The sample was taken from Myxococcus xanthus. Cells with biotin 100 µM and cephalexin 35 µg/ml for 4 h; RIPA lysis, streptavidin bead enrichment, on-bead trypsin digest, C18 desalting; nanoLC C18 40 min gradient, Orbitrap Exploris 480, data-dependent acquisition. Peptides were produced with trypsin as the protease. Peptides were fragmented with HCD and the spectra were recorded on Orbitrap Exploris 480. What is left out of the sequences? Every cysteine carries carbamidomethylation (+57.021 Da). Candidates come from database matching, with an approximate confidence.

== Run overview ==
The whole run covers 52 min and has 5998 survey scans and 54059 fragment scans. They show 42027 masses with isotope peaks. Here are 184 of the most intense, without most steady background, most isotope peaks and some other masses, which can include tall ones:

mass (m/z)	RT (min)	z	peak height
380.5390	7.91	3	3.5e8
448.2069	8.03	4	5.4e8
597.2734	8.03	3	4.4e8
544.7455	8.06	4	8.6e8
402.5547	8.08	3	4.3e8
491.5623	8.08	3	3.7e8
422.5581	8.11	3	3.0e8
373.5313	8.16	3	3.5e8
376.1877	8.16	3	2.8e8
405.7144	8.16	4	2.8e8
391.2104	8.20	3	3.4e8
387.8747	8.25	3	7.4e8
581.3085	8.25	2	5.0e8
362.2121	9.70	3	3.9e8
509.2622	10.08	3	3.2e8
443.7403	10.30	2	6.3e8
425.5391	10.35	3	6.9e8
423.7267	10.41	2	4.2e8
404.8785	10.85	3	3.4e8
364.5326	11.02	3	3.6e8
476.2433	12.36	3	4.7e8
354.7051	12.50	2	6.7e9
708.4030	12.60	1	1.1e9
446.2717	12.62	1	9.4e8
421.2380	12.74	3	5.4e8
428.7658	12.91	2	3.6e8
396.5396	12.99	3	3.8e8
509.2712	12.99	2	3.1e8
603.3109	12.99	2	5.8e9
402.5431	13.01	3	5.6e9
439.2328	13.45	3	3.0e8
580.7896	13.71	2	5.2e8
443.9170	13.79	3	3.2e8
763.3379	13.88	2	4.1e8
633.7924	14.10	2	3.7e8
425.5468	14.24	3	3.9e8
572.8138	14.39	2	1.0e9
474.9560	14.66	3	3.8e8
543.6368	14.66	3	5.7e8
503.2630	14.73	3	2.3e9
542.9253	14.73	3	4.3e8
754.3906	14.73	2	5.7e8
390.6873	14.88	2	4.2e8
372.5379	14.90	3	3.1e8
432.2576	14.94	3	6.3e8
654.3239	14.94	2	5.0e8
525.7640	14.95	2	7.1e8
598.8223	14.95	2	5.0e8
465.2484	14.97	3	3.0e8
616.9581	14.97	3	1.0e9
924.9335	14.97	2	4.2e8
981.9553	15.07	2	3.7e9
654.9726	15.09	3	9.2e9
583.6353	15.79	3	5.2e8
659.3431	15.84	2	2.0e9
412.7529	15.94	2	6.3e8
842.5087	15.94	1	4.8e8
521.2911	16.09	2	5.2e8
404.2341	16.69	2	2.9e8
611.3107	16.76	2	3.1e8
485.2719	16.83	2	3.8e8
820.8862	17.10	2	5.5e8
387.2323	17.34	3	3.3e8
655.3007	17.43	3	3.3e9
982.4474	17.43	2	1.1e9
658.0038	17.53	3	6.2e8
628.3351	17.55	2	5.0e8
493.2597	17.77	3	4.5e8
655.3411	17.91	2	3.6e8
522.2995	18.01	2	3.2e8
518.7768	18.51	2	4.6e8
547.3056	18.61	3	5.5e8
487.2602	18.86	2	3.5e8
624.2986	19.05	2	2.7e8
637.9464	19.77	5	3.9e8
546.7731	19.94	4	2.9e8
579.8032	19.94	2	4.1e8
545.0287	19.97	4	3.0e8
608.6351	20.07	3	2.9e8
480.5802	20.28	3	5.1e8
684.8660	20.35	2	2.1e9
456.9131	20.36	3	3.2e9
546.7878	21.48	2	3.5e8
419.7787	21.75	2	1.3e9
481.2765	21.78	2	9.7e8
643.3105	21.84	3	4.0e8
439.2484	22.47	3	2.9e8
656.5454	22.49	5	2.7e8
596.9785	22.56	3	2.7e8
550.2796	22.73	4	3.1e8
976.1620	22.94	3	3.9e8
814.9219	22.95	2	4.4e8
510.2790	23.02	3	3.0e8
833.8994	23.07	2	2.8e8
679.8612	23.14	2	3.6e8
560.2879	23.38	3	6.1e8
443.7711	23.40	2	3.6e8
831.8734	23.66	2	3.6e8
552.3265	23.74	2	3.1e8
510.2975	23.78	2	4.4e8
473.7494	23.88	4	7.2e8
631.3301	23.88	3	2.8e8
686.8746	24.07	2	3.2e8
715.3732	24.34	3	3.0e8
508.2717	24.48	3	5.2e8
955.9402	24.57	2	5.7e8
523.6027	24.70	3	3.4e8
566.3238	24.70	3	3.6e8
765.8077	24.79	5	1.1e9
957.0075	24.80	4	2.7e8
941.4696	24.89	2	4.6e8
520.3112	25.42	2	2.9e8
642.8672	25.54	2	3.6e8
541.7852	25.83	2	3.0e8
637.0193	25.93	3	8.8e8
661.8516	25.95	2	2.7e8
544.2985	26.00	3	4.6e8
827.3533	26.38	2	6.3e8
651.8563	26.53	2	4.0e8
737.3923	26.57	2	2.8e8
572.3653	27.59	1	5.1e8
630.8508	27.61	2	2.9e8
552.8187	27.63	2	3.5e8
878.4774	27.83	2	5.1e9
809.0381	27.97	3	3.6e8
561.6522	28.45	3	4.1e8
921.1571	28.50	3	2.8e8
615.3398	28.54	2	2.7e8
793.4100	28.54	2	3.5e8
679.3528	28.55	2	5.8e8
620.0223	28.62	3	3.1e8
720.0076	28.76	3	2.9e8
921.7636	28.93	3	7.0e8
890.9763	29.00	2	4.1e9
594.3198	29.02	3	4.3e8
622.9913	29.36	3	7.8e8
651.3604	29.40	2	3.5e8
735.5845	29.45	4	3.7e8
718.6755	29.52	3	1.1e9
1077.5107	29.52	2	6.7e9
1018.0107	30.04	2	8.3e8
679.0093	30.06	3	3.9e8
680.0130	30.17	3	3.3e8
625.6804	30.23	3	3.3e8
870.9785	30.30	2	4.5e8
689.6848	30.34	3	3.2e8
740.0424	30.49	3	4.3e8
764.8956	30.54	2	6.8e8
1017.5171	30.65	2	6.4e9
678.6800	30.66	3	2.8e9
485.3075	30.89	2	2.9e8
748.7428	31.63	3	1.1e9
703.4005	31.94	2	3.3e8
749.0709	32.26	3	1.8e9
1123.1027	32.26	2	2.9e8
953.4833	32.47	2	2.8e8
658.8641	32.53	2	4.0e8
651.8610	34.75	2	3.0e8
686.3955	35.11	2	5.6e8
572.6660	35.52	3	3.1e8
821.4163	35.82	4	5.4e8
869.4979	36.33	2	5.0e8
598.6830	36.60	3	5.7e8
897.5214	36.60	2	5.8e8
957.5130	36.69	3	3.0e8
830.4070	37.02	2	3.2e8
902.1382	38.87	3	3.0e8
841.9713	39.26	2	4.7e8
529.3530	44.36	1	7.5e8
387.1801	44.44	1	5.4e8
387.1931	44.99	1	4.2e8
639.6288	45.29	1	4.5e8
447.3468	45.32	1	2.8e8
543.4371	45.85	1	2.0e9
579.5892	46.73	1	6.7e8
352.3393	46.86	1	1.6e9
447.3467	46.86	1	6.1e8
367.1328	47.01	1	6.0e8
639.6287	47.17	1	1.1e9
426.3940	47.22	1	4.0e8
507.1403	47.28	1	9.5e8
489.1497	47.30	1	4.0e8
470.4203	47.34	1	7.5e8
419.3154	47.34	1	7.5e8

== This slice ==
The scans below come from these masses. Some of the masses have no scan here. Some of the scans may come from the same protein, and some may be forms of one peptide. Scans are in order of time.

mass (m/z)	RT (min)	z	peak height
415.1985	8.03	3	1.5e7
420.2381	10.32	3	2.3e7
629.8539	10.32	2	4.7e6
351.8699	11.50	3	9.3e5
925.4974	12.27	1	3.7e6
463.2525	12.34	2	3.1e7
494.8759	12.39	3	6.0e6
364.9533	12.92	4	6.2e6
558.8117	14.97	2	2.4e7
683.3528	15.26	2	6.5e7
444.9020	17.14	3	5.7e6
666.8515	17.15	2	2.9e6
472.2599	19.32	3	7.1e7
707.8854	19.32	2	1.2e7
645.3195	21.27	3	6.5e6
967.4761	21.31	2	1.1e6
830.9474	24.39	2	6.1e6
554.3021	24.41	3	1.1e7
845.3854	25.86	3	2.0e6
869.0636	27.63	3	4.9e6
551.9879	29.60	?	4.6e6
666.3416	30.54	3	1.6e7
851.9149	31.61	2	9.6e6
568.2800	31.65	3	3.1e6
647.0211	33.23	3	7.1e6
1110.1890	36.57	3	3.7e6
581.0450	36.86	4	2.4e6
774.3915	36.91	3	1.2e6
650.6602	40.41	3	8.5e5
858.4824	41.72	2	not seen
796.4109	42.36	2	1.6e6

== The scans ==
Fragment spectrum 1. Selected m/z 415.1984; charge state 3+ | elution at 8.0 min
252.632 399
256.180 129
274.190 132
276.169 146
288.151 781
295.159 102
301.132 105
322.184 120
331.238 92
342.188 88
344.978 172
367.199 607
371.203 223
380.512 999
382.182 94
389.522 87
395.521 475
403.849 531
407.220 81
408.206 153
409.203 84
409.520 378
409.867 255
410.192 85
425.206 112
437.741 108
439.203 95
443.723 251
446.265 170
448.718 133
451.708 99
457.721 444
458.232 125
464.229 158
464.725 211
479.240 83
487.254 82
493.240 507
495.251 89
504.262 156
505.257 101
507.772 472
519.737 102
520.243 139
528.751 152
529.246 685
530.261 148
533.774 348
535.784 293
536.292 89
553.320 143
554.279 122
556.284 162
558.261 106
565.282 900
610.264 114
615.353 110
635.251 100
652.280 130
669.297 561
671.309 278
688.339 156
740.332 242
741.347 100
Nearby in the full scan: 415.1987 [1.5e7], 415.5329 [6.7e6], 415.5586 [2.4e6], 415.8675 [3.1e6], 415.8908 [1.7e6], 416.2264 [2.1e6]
Interpreted peaks: 367.199 is y3 +YGK; 504.262 is y4 +H; 252.632 is y4++; 288.151 is y5++ +A; 451.708 is y8++ +PDD; 565.282 is y10++ +AR; 342.188 is b3 +NAR; 554.279 is b5 +PD; 669.297 is b6 +D; 740.332 is b7 +A; 439.203 is b8++ +H; 558.261 is y5-NH3; 652.280 is b6-NH3; 409.203 is precursor-H2O+++; 409.520 is precursor-NH3+++
Matches:
- NARPDDAHYGK (high, 99%)
Source protein: Mutator mutT protein (mutT, Q1D5H7)

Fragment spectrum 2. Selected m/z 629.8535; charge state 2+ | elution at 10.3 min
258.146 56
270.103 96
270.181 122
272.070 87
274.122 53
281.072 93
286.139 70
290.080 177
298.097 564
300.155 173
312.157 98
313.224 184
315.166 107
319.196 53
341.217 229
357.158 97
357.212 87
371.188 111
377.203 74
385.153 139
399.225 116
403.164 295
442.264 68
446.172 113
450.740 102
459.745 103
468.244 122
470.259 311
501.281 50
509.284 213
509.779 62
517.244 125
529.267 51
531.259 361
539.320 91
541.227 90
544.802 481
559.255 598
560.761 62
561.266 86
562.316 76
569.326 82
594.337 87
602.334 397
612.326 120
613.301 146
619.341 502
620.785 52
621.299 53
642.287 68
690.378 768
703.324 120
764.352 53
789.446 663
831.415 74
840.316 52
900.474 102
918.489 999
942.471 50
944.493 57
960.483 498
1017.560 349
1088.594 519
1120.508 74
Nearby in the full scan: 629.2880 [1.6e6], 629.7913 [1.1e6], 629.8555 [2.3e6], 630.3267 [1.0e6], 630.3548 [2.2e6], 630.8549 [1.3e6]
Interpreted peaks: 377.203 is y3 +TEK; 562.316 is y5 +GK; 619.341 is y6 +G; 690.378 is y7 +A; 789.446 is y8 +V; 918.489 is y9 +E; 459.745 is y9++; 1017.560 is y10 +V; 509.284 is y10++; 1088.594 is y11 +A; 544.802 is y11++; 594.337 is y12++ +V; 341.217 is b4; 470.259 is b5 +E; 569.326 is b6 +V; 258.146 is y2-H2O; 900.474 is y9-H2O; 450.740 is y9-H2O++; 313.224 is a4; 442.264 is a5; 270.181 is int. VAV; 300.155 is int. AVE; 399.225 is int. VAVE
Matches:
- AVAVEVAGGKTEK (high, 99%)
Source protein: Lon protease 2 (lon2, P36774)
Probably co-isolated: HCPVCDAVATK, charge 2, m/z 629.29; its peaks: 298.097 is b2; 319.196 is y3; 840.316 is b7; 960.483 is y9; 1120.508 is y10

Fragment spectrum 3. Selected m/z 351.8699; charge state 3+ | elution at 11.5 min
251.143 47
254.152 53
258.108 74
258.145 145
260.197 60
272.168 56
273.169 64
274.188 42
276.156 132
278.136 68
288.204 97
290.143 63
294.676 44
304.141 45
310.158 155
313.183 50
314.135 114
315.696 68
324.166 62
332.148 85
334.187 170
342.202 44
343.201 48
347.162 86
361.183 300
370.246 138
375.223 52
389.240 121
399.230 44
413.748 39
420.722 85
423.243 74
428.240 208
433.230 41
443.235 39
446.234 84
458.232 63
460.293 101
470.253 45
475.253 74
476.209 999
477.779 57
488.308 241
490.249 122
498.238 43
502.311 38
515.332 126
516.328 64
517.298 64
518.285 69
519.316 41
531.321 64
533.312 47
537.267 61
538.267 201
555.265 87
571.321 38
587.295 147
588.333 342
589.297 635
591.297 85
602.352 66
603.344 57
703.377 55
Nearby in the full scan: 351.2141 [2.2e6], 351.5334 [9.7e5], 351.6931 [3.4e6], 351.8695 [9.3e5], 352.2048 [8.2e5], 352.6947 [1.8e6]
Interpreted peaks: 276.156 is y2 +EK; 375.223 is y3 +V; 490.249 is y4 +D; 587.295 is y5 +P; 399.230 is y7++ +LP; 370.246 is b4; 258.145 is y2-H2O
Matches:
- KAGLPPDVEK (fairly high, 90%)
Source protein: Lon protease 2 (lon2, P36774)

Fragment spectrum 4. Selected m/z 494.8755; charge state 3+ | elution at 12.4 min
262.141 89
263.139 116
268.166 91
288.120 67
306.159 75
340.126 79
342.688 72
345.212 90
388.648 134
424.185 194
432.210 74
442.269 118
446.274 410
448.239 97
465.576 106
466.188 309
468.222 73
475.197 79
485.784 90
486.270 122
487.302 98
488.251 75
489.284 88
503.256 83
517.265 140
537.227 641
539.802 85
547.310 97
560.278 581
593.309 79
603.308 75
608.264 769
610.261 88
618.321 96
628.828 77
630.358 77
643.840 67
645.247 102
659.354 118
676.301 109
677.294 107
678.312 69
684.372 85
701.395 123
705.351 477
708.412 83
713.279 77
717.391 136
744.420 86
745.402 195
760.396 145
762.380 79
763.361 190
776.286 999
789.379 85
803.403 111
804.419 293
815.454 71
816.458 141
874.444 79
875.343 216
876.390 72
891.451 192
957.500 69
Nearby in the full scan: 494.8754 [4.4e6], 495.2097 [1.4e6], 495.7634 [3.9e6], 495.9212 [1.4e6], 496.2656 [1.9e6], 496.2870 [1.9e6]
Interpreted peaks: 306.159 is y2 +MR; 466.188 is y3 +C; 537.227 is y4 +A; 608.264 is y5 +A; 776.286 is b6; 388.648 is b6++
Matches:
- MERDEDVAACMR (high, 99%)
Source protein: Mutator mutT protein (mutT, Q1D5H7)

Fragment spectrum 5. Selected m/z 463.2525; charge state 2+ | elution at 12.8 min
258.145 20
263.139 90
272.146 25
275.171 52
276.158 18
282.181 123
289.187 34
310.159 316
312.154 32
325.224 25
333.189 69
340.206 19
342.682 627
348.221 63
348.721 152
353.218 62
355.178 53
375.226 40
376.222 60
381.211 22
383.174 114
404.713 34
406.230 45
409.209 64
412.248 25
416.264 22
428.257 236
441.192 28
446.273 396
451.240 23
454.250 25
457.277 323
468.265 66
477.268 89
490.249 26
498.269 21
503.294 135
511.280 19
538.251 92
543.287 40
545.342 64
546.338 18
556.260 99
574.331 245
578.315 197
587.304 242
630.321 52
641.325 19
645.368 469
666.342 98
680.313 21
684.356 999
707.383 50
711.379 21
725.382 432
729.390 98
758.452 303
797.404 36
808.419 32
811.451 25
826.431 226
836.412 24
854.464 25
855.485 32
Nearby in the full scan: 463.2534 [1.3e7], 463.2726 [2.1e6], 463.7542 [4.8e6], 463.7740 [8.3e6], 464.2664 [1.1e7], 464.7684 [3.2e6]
Against scan 3, this peptide measures about 128.10 Da lighter. The peaks in common include scan 3's y2, y3, y4 and y5.
Interpreted peaks: 276.158 is y2 +EK; 375.226 is y3 +V; 490.249 is y4 +D; 587.304 is y5 +P; 684.356 is y6 +P; 342.682 is y6++; 854.464 is y8 +GL; 258.145 is y2-H2O; 666.342 is y6-H2O; 454.250 is precursor-H2O++; 312.154 is int. PDV; 409.209 is int. PPDV; 538.251 is int. PPDVE
Matches:
- AGLPPDVEK (high, 99%)
Source protein: Lon protease 2 (lon2, P36774)
Probably co-isolated: APLAASAVAR, charge 2, m/z 463.77; its peaks: 282.181 is b3; 353.218 is b4; 416.264 is y4; 503.294 is y5; 574.331 is y6; 645.368 is y7; 758.452 is y8

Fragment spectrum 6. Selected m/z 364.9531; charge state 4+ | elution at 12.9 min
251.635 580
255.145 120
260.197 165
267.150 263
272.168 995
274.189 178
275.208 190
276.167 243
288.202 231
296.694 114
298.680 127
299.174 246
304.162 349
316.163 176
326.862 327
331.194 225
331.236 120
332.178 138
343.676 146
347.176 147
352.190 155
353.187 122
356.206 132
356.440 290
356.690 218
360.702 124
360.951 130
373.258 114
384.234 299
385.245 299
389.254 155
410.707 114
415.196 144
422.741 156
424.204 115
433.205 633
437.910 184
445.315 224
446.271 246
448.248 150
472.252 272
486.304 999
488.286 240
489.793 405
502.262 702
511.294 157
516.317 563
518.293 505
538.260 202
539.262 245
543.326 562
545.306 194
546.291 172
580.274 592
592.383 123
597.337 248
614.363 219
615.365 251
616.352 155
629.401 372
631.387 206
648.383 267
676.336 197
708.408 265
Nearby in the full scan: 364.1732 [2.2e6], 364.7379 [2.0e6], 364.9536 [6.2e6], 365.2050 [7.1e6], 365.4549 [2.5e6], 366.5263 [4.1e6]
Interpreted peaks: 275.208 is y2 +KK; 445.315 is y4 +GI; 592.383 is y5 +F; 296.694 is y5++; 422.741 is y7++ +DH; 433.205 is b7++; 353.187 is b3-NH3; 424.204 is b7-H2O++; 360.702 is precursor-NH3++++; 360.951 is precursor-NH3++++ iso1
Matches:
- QQLDKDHFGIKK (fairly high, 90%)
Source protein: Lon protease 2 (lon2, P36774)

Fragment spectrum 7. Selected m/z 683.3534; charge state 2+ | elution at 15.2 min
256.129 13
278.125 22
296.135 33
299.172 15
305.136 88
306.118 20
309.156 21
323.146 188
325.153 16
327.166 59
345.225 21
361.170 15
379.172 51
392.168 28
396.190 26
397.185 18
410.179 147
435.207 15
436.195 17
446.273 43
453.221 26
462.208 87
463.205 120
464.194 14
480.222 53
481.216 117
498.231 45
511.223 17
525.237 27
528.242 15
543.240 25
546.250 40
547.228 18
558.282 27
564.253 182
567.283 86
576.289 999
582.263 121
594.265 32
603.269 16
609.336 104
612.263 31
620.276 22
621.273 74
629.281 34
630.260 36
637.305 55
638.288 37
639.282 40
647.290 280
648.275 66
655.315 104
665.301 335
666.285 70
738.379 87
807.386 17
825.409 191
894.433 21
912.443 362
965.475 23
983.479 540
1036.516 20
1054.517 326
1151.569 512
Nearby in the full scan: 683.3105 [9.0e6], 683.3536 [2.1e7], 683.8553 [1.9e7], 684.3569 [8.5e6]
Interpreted peaks: 345.225 is y3 +VAR; 446.273 is y4 +T; 609.336 is y5 +Y; 738.379 is y6 +E; 825.409 is y7 +S; 912.443 is y8 +S; 983.479 is y9 +A; 1054.517 is y10 +A; 1151.569 is y11 +P; 576.289 is y11++; 894.433 is y8-H2O; 965.475 is y9-H2O; 1036.516 is y10-H2O; 567.283 is y11-H2O++; 327.166 is int. PAAS; 543.240 is int. PAASSE
Matches:
- TIPAASSEYTVAR (high, 99%)
Source protein: Lon protease 2 (lon2, P36774)

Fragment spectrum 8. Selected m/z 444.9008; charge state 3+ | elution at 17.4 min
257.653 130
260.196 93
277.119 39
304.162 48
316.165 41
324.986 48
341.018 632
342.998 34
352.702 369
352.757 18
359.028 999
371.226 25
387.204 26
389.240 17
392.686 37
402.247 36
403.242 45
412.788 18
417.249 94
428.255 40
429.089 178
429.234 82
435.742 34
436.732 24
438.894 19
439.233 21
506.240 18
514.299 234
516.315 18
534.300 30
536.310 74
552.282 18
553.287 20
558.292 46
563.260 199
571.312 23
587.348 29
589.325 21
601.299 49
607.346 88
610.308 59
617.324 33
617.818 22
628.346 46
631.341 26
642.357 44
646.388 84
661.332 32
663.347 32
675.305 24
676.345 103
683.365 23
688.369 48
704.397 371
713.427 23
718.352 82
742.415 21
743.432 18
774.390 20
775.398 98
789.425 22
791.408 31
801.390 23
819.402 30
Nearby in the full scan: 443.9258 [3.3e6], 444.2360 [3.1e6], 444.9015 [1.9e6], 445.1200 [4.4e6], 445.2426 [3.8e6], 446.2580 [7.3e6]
Interpreted peaks: 304.162 is y2 +ER; 417.249 is y3 +L; 514.299 is y4 +P; 257.653 is y4++; 610.308 is y10++; 661.332 is b5; 718.352 is b6 +G; 819.402 is b7 +T; 601.299 is y10-H2O++; 801.390 is b7-H2O; 791.408 is a7; 438.894 is precursor-H2O+++; 439.233 is precursor-H2O+++ iso1
Matches:
- IDRFEGTPLER (high, 99%)
Source protein: Mutator mutT protein (mutT, Q1D5H7)

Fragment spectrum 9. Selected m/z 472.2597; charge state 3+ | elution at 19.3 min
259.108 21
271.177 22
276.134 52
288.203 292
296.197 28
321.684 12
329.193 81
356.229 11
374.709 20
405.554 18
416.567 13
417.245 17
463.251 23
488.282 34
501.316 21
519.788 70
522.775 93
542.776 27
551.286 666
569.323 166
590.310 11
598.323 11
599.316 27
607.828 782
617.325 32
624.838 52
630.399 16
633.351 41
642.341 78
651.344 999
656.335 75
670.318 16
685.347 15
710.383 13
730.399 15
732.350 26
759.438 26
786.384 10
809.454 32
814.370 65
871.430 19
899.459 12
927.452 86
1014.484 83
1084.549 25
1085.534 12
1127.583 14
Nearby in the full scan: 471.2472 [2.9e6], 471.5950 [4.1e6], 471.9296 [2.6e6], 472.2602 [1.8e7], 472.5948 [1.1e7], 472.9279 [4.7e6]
Interpreted peaks: 288.203 is y2 +IR; 417.245 is y3 +E; 488.282 is y4 +A; 617.325 is y5 +E; 732.350 is y6 +D; 522.775 is y9++ +GVR; 551.286 is y10++ +G; 607.828 is y11++ +L; 405.554 is y11+++; 651.344 is y12++ +S; 271.177 is y2-NH3; 599.316 is y5-H2O; 871.430 is y7-NH3; 542.776 is y10-NH3++; 642.341 is y12-H2O++; 296.197 is b3-H2O
Matches:
- LSLGGVRDEAEIR (high, 99%)
Source protein: Lon protease 2 (lon2, P36774) (or a close relative)

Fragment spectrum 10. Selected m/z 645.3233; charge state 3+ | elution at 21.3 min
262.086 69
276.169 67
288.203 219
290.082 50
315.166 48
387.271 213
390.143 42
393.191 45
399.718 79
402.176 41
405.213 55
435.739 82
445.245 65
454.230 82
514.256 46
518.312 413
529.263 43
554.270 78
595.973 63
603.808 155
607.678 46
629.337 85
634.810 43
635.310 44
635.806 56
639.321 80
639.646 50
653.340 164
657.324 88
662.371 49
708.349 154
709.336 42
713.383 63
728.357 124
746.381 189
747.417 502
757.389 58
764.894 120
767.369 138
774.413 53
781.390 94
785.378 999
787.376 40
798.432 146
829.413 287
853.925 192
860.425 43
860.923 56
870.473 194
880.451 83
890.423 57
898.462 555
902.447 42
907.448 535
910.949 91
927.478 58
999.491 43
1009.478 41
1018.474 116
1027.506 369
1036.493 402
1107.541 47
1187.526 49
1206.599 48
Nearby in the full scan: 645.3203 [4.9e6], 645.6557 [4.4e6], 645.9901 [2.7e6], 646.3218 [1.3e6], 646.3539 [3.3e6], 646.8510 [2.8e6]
Interpreted peaks: 288.203 is y2 +LR; 387.271 is y3 +V; 518.312 is y4 +M; 747.417 is y6 +TQ; 907.448 is y7 +C; 454.230 is y7++; 1036.493 is y8 +E; 1206.599 is y10 +GI; 603.808 is y10++; 639.321 is y11++ +A; 657.324 is b5; 728.357 is b6 +A; 785.378 is b7 +G; 393.191 is b7++; 898.462 is b8 +I; 1027.506 is b9 +E; 514.256 is b9++; 1187.526 is b10 +C; 890.423 is y7-NH3; 1018.474 is y8-H2O; 767.369 is b7-H2O; 880.451 is b8-H2O; 757.389 is a7; 870.473 is a8; 639.646 is precursor-NH3+++; 262.086 is int. CT; 290.082 is int. EC; 390.143 is int. CTQ
Matches:
- EIREEAGIECTQMVLR (high, 99%)
Source protein: Mutator mutT protein (mutT, Q1D5H7)

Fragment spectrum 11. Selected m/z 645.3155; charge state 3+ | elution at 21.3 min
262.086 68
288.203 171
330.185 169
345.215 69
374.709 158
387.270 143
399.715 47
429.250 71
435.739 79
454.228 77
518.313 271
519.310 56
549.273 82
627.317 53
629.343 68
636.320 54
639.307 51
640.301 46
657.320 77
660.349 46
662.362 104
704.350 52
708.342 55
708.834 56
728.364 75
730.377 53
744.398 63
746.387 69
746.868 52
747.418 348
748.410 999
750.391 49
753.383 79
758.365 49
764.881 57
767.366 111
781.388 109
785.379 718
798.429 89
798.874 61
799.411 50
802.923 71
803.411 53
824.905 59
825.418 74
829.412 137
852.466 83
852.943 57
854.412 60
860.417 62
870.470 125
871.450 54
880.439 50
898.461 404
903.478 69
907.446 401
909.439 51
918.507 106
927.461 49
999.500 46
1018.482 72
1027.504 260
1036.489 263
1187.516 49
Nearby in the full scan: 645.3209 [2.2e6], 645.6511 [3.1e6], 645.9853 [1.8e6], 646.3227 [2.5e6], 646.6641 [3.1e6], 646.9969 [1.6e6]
The same precursor as scan 10 and at about the same time. The peaks in common include scan 10's b9, y2, y3, y4, y6, y7, y7++ and y8.
Interpreted peaks: 288.203 is y2 +LR; 387.270 is y3 +V; 518.313 is y4 +M; 747.418 is y6 +TQ; 907.446 is y7 +C; 454.228 is y7++; 1036.489 is y8 +E; 657.320 is b5; 728.364 is b6 +A; 785.379 is b7 +G; 898.461 is b8 +I; 1027.504 is b9 +E; 629.343 is y5-NH3; 1018.482 is y8-H2O; 767.366 is b7-H2O; 870.470 is a8; 262.086 is int. CT
Matches:
- EIREEAGIECTQMVLR (fairly high, 90%)
Source protein: Mutator mutT protein (mutT, Q1D5H7)
Probably co-isolated: VMVVVSDTGQGIPPEHLR, charge 3, m/z 645.34; its peaks: 330.185 is b3; 429.250 is b4; 730.377 is b7; 748.410 is y6

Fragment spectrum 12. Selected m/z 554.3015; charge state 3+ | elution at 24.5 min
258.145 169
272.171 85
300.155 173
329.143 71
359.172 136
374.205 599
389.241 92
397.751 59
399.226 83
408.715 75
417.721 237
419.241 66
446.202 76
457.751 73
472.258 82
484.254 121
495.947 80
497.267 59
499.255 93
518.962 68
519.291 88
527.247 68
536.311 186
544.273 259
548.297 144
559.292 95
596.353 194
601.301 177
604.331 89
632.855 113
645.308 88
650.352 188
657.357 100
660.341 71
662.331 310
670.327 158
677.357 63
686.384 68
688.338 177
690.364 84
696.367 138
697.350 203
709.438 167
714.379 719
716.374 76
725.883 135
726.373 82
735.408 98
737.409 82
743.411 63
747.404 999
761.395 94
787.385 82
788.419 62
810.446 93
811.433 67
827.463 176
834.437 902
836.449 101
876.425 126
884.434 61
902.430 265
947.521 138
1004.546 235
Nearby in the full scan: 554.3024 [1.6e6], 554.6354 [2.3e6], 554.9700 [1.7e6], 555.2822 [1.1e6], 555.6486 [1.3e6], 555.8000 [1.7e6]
Interpreted peaks: 389.241 is y3 +LEK; 536.311 is y4 +F; 650.352 is y5 +N; 747.404 is y6 +P; 374.205 is y6++; 834.437 is y7 +S; 417.721 is y7++; 947.521 is y8 +I; 1004.546 is y9 +G; 544.273 is b5; 657.357 is b6 +L; 714.379 is b7 +G; 827.463 is b8 +I; 457.751 is b9++ +S; 258.145 is y2-H2O; 408.715 is y7-H2O++; 527.247 is b5-NH3; 696.367 is b7-H2O; 697.350 is b7-NH3; 686.384 is a7; 548.297 is precursor-H2O+++; 329.143 is int. AEQ; 359.172 is int. PNF; 446.202 is int. SPNF; 472.258 is int. PNFL; 601.301 is int. PNFLE
Matches:
- SKAEQLGISPNFLEK (high, 99%)
Source protein: Lon protease 2 (lon2, P36774)

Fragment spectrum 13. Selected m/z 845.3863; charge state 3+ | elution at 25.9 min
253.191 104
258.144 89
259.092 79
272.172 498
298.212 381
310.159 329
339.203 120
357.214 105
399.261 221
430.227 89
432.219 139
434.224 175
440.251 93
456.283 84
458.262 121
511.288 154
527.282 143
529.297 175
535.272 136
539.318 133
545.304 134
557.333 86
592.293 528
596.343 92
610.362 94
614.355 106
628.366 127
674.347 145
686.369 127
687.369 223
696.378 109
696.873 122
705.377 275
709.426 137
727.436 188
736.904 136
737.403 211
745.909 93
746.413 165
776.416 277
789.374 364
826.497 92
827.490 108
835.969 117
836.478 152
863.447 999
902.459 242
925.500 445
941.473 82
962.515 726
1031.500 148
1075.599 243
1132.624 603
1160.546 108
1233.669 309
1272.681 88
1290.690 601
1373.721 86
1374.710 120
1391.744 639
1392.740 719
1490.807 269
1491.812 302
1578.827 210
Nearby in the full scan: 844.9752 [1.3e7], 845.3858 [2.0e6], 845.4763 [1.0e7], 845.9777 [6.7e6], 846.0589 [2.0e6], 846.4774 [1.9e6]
Interpreted peaks: 432.219 is y3 +QER; 545.304 is y4 +L; 674.347 is y5 +E; 789.374 is y6 +D; 902.459 is y7 +L; 1031.500 is y8 +E; 1160.546 is y9 +E
Matches:
- IKEELGEMGEEEEELDELQER (fairly high, 90%)
Source protein: Lon protease 2 (lon2, P36774)

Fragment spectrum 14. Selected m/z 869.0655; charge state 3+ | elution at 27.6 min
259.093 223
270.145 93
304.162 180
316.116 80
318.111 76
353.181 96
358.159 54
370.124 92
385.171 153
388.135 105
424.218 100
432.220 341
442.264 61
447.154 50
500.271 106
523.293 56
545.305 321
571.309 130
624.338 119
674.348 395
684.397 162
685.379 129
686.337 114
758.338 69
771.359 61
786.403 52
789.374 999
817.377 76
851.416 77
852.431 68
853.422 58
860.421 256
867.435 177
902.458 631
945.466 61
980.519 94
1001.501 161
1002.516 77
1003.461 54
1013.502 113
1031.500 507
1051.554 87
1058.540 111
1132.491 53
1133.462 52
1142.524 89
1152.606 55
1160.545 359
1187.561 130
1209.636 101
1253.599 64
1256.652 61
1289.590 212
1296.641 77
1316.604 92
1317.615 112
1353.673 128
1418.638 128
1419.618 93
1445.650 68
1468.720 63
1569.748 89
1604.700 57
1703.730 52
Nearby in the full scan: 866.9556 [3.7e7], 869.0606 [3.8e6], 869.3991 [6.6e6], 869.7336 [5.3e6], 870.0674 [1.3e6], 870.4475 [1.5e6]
Relative to scan 13, the neutral mass is about 71.04 Da heavier. Shared peaks include that scan's y3, y4, y5, y6, y7, y8 and y9.
Interpreted peaks: 304.162 is y2 +ER; 432.220 is y3 +Q; 545.305 is y4 +L; 674.348 is y5 +E; 789.374 is y6 +D; 902.458 is y7 +L; 1031.500 is y8 +E; 1160.545 is y9 +E; 1289.590 is y10 +E; 1418.638 is y11 +E; 1604.700 is y13 +GE; 442.264 is b4; 571.309 is b5 +E; 684.397 is b6 +L; 1001.501 is b9 +GEM; 1187.561 is b11 +GE; 1316.604 is b12 +E; 1445.650 is b13 +E; 1703.730 is b15 +EE; 771.359 is y6-H2O; 1142.524 is y9-H2O; 259.093 is int. EE; 316.116 is int. GEE; 318.111 is int. GEM; 358.159 is int. ELD; 370.124 is int. EEE-H2O; 388.135 is int. EEE; 447.154 is int. EMGE; 500.271 is int. IKEE; 1317.615 is b12 iso1
Matches:
- AIKEELGEMGEEEEELDELQER (high, 99%)
Source protein: Lon protease 2 (lon2, P36774)

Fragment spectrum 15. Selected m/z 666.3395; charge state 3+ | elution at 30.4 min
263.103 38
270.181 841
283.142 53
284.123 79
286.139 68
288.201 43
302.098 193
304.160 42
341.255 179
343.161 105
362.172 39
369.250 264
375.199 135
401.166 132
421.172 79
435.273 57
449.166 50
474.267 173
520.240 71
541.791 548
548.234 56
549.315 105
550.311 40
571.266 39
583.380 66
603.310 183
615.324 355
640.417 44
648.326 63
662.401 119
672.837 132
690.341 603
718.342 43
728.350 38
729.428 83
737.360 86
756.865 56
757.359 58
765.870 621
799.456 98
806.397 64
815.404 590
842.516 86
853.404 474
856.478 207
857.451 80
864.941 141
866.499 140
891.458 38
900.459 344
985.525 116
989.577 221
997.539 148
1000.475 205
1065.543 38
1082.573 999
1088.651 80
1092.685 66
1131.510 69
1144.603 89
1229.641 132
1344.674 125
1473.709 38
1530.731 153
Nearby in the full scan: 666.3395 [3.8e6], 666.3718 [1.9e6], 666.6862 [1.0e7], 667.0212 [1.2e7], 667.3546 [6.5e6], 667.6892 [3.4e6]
Interpreted peaks: 304.160 is y2 +ER; 375.199 is y3 +A; 474.267 is y4 +V; 603.310 is y5 +E; 690.341 is y6 +S; 853.404 is y7 +Y; 1000.475 is y8 +F; 1131.510 is y9 +M; 583.380 is b5; 866.499 is b8 +GPE; 997.539 is b9 +M; 1144.603 is b10 +F; 284.123 is int. GPE
Matches:
- VKEILGPEMFYSEVAER (high, 99%)
Source protein: Lon protease 2 (lon2, P36774)
Probably co-isolated: VVAVVGEDFPEGHLNFLR, charge 3, m/z 666.68; its peaks: 270.181 is b3; 288.201 is y2; 369.250 is b4; 435.273 is y3; 549.315 is y4; 662.401 is y5; 799.456 is y6; 856.478 is y7; 985.525 is y8; 1082.573 is y9; 1229.641 is y10; 1344.674 is y11; 1473.709 is y12; 1530.731 is y13

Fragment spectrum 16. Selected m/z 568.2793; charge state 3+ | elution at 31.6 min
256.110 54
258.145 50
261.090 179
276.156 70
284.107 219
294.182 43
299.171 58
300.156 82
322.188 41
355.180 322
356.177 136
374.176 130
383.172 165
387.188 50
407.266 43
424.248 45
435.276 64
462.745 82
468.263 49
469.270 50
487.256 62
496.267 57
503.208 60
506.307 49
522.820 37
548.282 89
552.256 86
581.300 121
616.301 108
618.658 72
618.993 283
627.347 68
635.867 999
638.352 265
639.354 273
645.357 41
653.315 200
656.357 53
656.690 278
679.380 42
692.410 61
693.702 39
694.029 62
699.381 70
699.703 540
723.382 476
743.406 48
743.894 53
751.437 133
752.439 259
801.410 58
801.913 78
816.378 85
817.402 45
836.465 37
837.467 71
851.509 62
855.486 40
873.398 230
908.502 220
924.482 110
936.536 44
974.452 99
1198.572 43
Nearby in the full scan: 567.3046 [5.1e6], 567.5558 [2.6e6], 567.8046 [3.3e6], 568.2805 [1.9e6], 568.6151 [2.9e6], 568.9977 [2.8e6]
Interpreted peaks: 276.156 is y2 +EK; 653.315 is y5 +TFE; 816.378 is y6 +Y; 873.398 is y7 +G; 974.452 is y8 +T; 261.090 is b2 +ME; 374.176 is b3 +I; 487.256 is b4 +I; 616.301 is b5 +E; 258.145 is y2-H2O; 387.188 is y3-H2O; 1198.572 is y10-H2O
Matches:
- MEIIELTGYTFEEK (high, 99%)
Source protein: Lon protease 2 (lon2, P36774)

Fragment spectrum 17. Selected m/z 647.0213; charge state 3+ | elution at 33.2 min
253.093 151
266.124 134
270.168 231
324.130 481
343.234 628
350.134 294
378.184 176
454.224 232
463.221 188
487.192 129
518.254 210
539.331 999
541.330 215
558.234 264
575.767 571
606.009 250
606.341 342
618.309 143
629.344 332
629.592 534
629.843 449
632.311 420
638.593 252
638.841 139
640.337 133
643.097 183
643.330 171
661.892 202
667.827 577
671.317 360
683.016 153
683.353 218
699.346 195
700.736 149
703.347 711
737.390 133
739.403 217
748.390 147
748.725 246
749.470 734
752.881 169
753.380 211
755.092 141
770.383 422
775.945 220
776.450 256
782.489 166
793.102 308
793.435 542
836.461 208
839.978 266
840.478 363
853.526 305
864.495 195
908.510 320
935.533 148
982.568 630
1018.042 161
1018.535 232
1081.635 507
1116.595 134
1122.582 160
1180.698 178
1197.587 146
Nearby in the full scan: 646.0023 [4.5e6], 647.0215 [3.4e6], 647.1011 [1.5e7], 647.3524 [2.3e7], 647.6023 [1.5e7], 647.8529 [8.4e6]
Interpreted peaks: 539.331 is y5; 270.168 is y5++; 749.470 is y7 +PI; 864.495 is y8 +D; 378.184 is b3 +VMF
Matches:
- VMFVATANQLDPIPGPLR (low, 60%)
- other (low, 40%)
Source protein: Lon protease 2 (lon2, P36774), if the peptide is right
Probably co-isolated: AHDYALVHQDIAAVVEASRPVPVK, charge 4, m/z 647.10; its peaks: 324.130 is b3; 343.234 is y3; 487.192 is b4; 558.234 is b5; 671.317 is b6; 770.383 is b7; 782.489 is y7; 853.526 is y8; 982.568 is y9; 1081.635 is y10

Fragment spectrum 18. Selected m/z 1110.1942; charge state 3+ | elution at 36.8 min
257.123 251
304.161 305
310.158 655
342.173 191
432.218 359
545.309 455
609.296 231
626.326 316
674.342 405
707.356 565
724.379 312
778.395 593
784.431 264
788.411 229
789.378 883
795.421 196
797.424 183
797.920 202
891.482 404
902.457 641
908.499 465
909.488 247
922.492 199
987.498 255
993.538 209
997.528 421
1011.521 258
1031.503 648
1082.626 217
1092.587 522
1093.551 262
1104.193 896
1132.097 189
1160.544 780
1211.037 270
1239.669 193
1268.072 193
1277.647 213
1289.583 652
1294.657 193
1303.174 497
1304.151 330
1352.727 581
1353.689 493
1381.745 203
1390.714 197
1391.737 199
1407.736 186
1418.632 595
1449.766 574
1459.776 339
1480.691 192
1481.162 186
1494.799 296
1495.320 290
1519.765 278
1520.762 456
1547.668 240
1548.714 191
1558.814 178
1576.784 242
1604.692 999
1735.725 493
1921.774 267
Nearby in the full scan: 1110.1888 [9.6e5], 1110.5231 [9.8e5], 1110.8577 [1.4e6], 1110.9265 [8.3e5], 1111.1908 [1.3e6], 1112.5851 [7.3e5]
Compared with scan 14, the neutral mass is about 723.39 Da heavier. Recurring here: scan 14's y5, y6, y7, y8, y9, y10, y11 and y13.
Interpreted peaks: 304.161 is y2 +ER; 432.218 is y3 +Q; 545.309 is y4 +L; 674.342 is y5 +E; 789.378 is y6 +D; 902.457 is y7 +L; 1031.503 is y8 +E; 1160.544 is y9 +E; 1289.583 is y10 +E; 1418.632 is y11 +E; 1547.668 is y12 +E; 1604.692 is y13 +G; 1735.725 is y14 +M; 1921.774 is y16 +GE; 1211.037 is y20++; 257.123 is b2 +QQ; 724.379 is b4 +LK(+226.08); 795.421 is b5 +A; 908.499 is b6 +I; 1294.657 is b9 +KEE; 797.424 is b12++ +LGE; 707.356 is b4-NH3; 778.395 is b5-NH3; 891.482 is b6-NH3; 1277.647 is b9-NH3; 1390.714 is b10-NH3; 1576.784 is b12-NH3; 788.411 is b12-H2O++; 1104.193 is precursor-H2O+++; 797.920 is b12++ iso1
Matches:
- QQLK(+226.08)AIKEELGEMGEEEEELDELQER (fairly high, 90%)
Source protein: Lon protease 2 (lon2, P36774)

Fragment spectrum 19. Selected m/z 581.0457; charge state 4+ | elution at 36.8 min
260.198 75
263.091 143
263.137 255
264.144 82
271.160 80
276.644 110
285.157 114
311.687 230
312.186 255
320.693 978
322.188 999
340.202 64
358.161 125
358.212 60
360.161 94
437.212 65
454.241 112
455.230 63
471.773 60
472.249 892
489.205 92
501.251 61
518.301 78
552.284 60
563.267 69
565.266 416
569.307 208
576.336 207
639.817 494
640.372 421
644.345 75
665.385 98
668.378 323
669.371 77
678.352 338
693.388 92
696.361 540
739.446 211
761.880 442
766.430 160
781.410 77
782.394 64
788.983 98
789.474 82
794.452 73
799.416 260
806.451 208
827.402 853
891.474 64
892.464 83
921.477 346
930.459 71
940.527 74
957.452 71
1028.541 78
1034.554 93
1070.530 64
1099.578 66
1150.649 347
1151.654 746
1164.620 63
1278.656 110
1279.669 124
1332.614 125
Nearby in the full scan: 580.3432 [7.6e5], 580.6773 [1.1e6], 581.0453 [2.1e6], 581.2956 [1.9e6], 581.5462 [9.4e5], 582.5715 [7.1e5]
Interpreted peaks: 322.188 is y2 +FR; 437.212 is y3 +D; 565.266 is y5 +GA; 678.352 is y6 +L; 806.451 is y7 +K; 921.477 is y8 +D; 1034.554 is y9 +I; 1278.656 is y11 +DE; 639.817 is y11++; 696.361 is y12++ +L; 761.880 is y13++ +M; 827.402 is y14++ +M; 358.212 is b4; 472.249 is b5 +N; 569.307 is b6 +P; 285.157 is b6++; 668.378 is b7 +V; 799.416 is b8 +M; 930.459 is b9 +M; 340.202 is b4-H2O; 454.241 is b5-H2O; 455.230 is b5-NH3; 552.284 is b6-NH3; 276.644 is b6-NH3++; 781.410 is b8-H2O; 782.394 is b8-NH3; 358.161 is int. LDE; 360.161 is int. MLD; 1279.669 is y11 iso1
Matches:
- AGTKNPVMMLDEIDKLGADFR (high, 99%)
Source protein: Lon protease 2 (lon2, P36774)

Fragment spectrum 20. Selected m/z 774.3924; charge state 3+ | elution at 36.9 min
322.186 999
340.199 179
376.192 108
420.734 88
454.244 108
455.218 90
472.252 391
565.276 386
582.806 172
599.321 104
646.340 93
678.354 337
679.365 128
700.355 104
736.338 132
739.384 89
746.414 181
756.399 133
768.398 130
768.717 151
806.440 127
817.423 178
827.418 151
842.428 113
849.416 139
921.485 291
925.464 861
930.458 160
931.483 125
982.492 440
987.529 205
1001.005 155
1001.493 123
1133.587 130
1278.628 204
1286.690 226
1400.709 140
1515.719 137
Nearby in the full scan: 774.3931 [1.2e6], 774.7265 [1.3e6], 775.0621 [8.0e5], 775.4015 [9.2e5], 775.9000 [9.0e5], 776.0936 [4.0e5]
The same neutral mass as scan 19, at another charge and at about the same time. Recurring here: scan 19's b9, y2, y5, y6, y7, y8, y11 and y14++.
Interpreted peaks: 322.186 is y2 +FR; 565.276 is y5 +GAD; 678.354 is y6 +L; 806.440 is y7 +K; 921.485 is y8 +D; 1278.628 is y11 +DEI; 827.418 is y14++ +MML; 925.464 is y16++ +PV; 982.492 is y17++ +N; 472.252 is b5; 930.458 is b9; 1400.709 is b13; 1515.719 is b14 +D; 340.199 is b4-H2O; 454.244 is b5-H2O; 455.218 is b5-NH3; 768.398 is precursor-H2O+++; 768.717 is precursor-NH3+++
Matches:
- AGTKNPVMMLDEIDKLGADFR (high, 99%)
Source protein: Lon protease 2 (lon2, P36774)

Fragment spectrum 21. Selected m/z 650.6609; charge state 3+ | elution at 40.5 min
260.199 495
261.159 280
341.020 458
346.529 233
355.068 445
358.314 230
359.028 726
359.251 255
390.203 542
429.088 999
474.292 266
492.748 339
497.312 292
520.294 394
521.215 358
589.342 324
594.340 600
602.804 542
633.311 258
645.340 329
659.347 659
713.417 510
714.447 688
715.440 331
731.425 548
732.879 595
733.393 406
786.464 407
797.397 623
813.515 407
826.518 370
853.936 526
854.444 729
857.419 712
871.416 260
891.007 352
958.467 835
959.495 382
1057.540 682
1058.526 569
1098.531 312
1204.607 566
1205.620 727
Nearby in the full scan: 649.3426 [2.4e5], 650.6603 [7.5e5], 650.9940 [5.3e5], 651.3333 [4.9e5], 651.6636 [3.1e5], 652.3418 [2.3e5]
Interpreted peaks: 260.199 is y2 +LK; 474.292 is y4 +DV; 857.419 is y7 +HMD; 958.467 is y8 +T; 1057.540 is y9 +V; 1204.607 is y10 +F; 602.804 is y10++; 659.347 is y11++ +I; 732.879 is y12++ +F; 797.397 is y13++ +E; 853.936 is y14++ +L; 390.203 is int. LEF; 854.444 is y14++ iso1; 1205.620 is y10 iso1
Matches:
- NELEFIFVTHMDDVLK (high, 99%)
Source protein: Lon protease 2 (lon2, P36774)

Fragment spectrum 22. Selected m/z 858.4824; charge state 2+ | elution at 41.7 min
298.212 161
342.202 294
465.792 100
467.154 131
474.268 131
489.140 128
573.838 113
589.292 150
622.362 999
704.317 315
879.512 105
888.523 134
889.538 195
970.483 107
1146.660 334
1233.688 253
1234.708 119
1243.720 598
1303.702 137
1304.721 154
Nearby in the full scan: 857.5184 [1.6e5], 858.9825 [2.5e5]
Interpreted peaks: 879.512 is y7; 1146.660 is y10 +PGI; 573.838 is y10++; 1243.720 is y11 +P; 622.362 is y11++; 342.202 is b3 +VIE
Matches:
- VIEMPPGITFPLFVR (fairly high, 90%)
Source protein: Elongation factor G-binding protein C-terminal treble-clef zinc-finger domain-containing protein (MXAN_2271, Q1DA31)

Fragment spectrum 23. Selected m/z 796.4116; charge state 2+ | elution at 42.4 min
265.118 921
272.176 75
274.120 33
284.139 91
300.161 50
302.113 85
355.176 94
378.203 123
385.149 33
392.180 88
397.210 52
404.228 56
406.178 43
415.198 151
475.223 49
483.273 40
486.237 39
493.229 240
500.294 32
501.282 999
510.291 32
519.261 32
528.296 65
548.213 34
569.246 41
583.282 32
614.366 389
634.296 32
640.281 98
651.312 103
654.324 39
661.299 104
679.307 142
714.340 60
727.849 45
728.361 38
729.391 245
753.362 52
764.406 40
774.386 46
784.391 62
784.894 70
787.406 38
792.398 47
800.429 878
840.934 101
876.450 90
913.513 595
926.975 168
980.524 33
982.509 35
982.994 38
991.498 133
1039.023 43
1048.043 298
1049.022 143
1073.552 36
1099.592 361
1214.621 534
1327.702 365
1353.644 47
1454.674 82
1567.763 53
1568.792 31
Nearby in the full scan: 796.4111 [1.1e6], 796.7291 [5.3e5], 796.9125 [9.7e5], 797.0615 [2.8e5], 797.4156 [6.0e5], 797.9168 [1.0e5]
Interpreted peaks: 404.228 is y3 +WAK; 501.282 is y4 +P; 614.366 is y5 +L; 729.391 is y6 +D; 800.429 is y7 +A; 913.513 is y8 +I; 1099.592 is y9 +W; 1214.621 is y10 +D; 1327.702 is y11 +L; 265.118 is b2 +TY; 378.203 is b3 +L; 493.229 is b4 +D; 679.307 is b5 +W; 792.398 is b6 +I; 483.273 is y4-H2O; 475.223 is b4-H2O; 661.299 is b5-H2O; 774.386 is b6-H2O; 651.312 is a5; 787.406 is precursor-H2O++; 274.120 is int. DW-CO; 284.139 is int. PW; 302.113 is int. DW; 355.176 is int. PWA; 392.180 is int. YLD; 397.210 is int. ADLP; 415.198 is int. LDW; 486.237 is int. DWIA
Matches:
- TYLDWIADLPWAK (high, 99%)
Source protein: Lon protease 2 (lon2, P36774)

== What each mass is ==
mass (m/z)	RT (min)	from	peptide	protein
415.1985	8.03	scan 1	NARPDDAHYGK	mutT
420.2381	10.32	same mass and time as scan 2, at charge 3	AVAVEVAGGKTEK	lon2
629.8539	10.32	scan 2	AVAVEVAGGKTEK	lon2
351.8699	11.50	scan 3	KAGLPPDVEK	lon2
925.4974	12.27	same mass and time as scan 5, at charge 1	AGLPPDVEK	lon2
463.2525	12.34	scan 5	AGLPPDVEK	lon2
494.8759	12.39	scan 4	MERDEDVAACMR	mutT
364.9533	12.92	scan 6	QQLDKDHFGIKK	lon2
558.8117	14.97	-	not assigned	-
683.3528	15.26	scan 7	TIPAASSEYTVAR	lon2
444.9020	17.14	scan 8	IDRFEGTPLER	mutT
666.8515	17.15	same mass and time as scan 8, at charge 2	IDRFEGTPLER	mutT
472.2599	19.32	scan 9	LSLGGVRDEAEIR	lon2 (or a close relative)
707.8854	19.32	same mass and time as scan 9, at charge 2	LSLGGVRDEAEIR	lon2 (or a close relative)
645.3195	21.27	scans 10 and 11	EIREEAGIECTQMVLR	mutT
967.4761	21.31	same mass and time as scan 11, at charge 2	EIREEAGIECTQMVLR	mutT
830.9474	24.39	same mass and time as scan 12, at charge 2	SKAEQLGISPNFLEK	lon2
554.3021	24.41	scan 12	SKAEQLGISPNFLEK	lon2
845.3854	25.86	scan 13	IKEELGEMGEEEEELDELQER	lon2
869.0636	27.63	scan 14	AIKEELGEMGEEEEELDELQER	lon2
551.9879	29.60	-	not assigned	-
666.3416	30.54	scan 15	VKEILGPEMFYSEVAER	lon2
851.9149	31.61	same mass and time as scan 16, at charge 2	MEIIELTGYTFEEK	lon2
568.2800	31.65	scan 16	MEIIELTGYTFEEK	lon2
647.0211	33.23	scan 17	VMFVATANQLDPIPGPLR (uncertain)	lon2, if the peptide is right
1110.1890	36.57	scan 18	QQLK(+226.08)AIKEELGEMGEEEEELDELQER	lon2
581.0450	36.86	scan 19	AGTKNPVMMLDEIDKLGADFR	lon2
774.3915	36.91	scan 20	AGTKNPVMMLDEIDKLGADFR	lon2
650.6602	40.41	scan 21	NELEFIFVTHMDDVLK	lon2
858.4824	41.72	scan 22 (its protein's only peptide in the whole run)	VIEMPPGITFPLFVR	Elongation factor G-binding protein C-terminal treble-clef zinc-finger domain-containing protein (Q1DA31) (rests on one peptide)
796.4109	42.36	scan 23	TYLDWIADLPWAK	lon2

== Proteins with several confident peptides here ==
- Scans 1, 4, 8, 10 and 11: 4 peptides of Mutator mutT protein (mutT, Q1D5H7). These scans cover residues 27-37, 45-56, 58-73 and 95-105 of its 162 residues.
- Scans 2, 3, 5, 6, 7, 9, 12, 13, 14, 15, 16, 18, 19, 20, 21 and 23: 15 peptides of Lon protease 2 (lon2, P36774). These scans cover residues 255-280, 283-292, 303-328, 341-352, 403-415, 436-456, 509-522, 578-590, 598-614, 670-684 and 776-791 of its 827 residues. 1 of the peptides could also come from a close relative. Scan 17 may belong here too.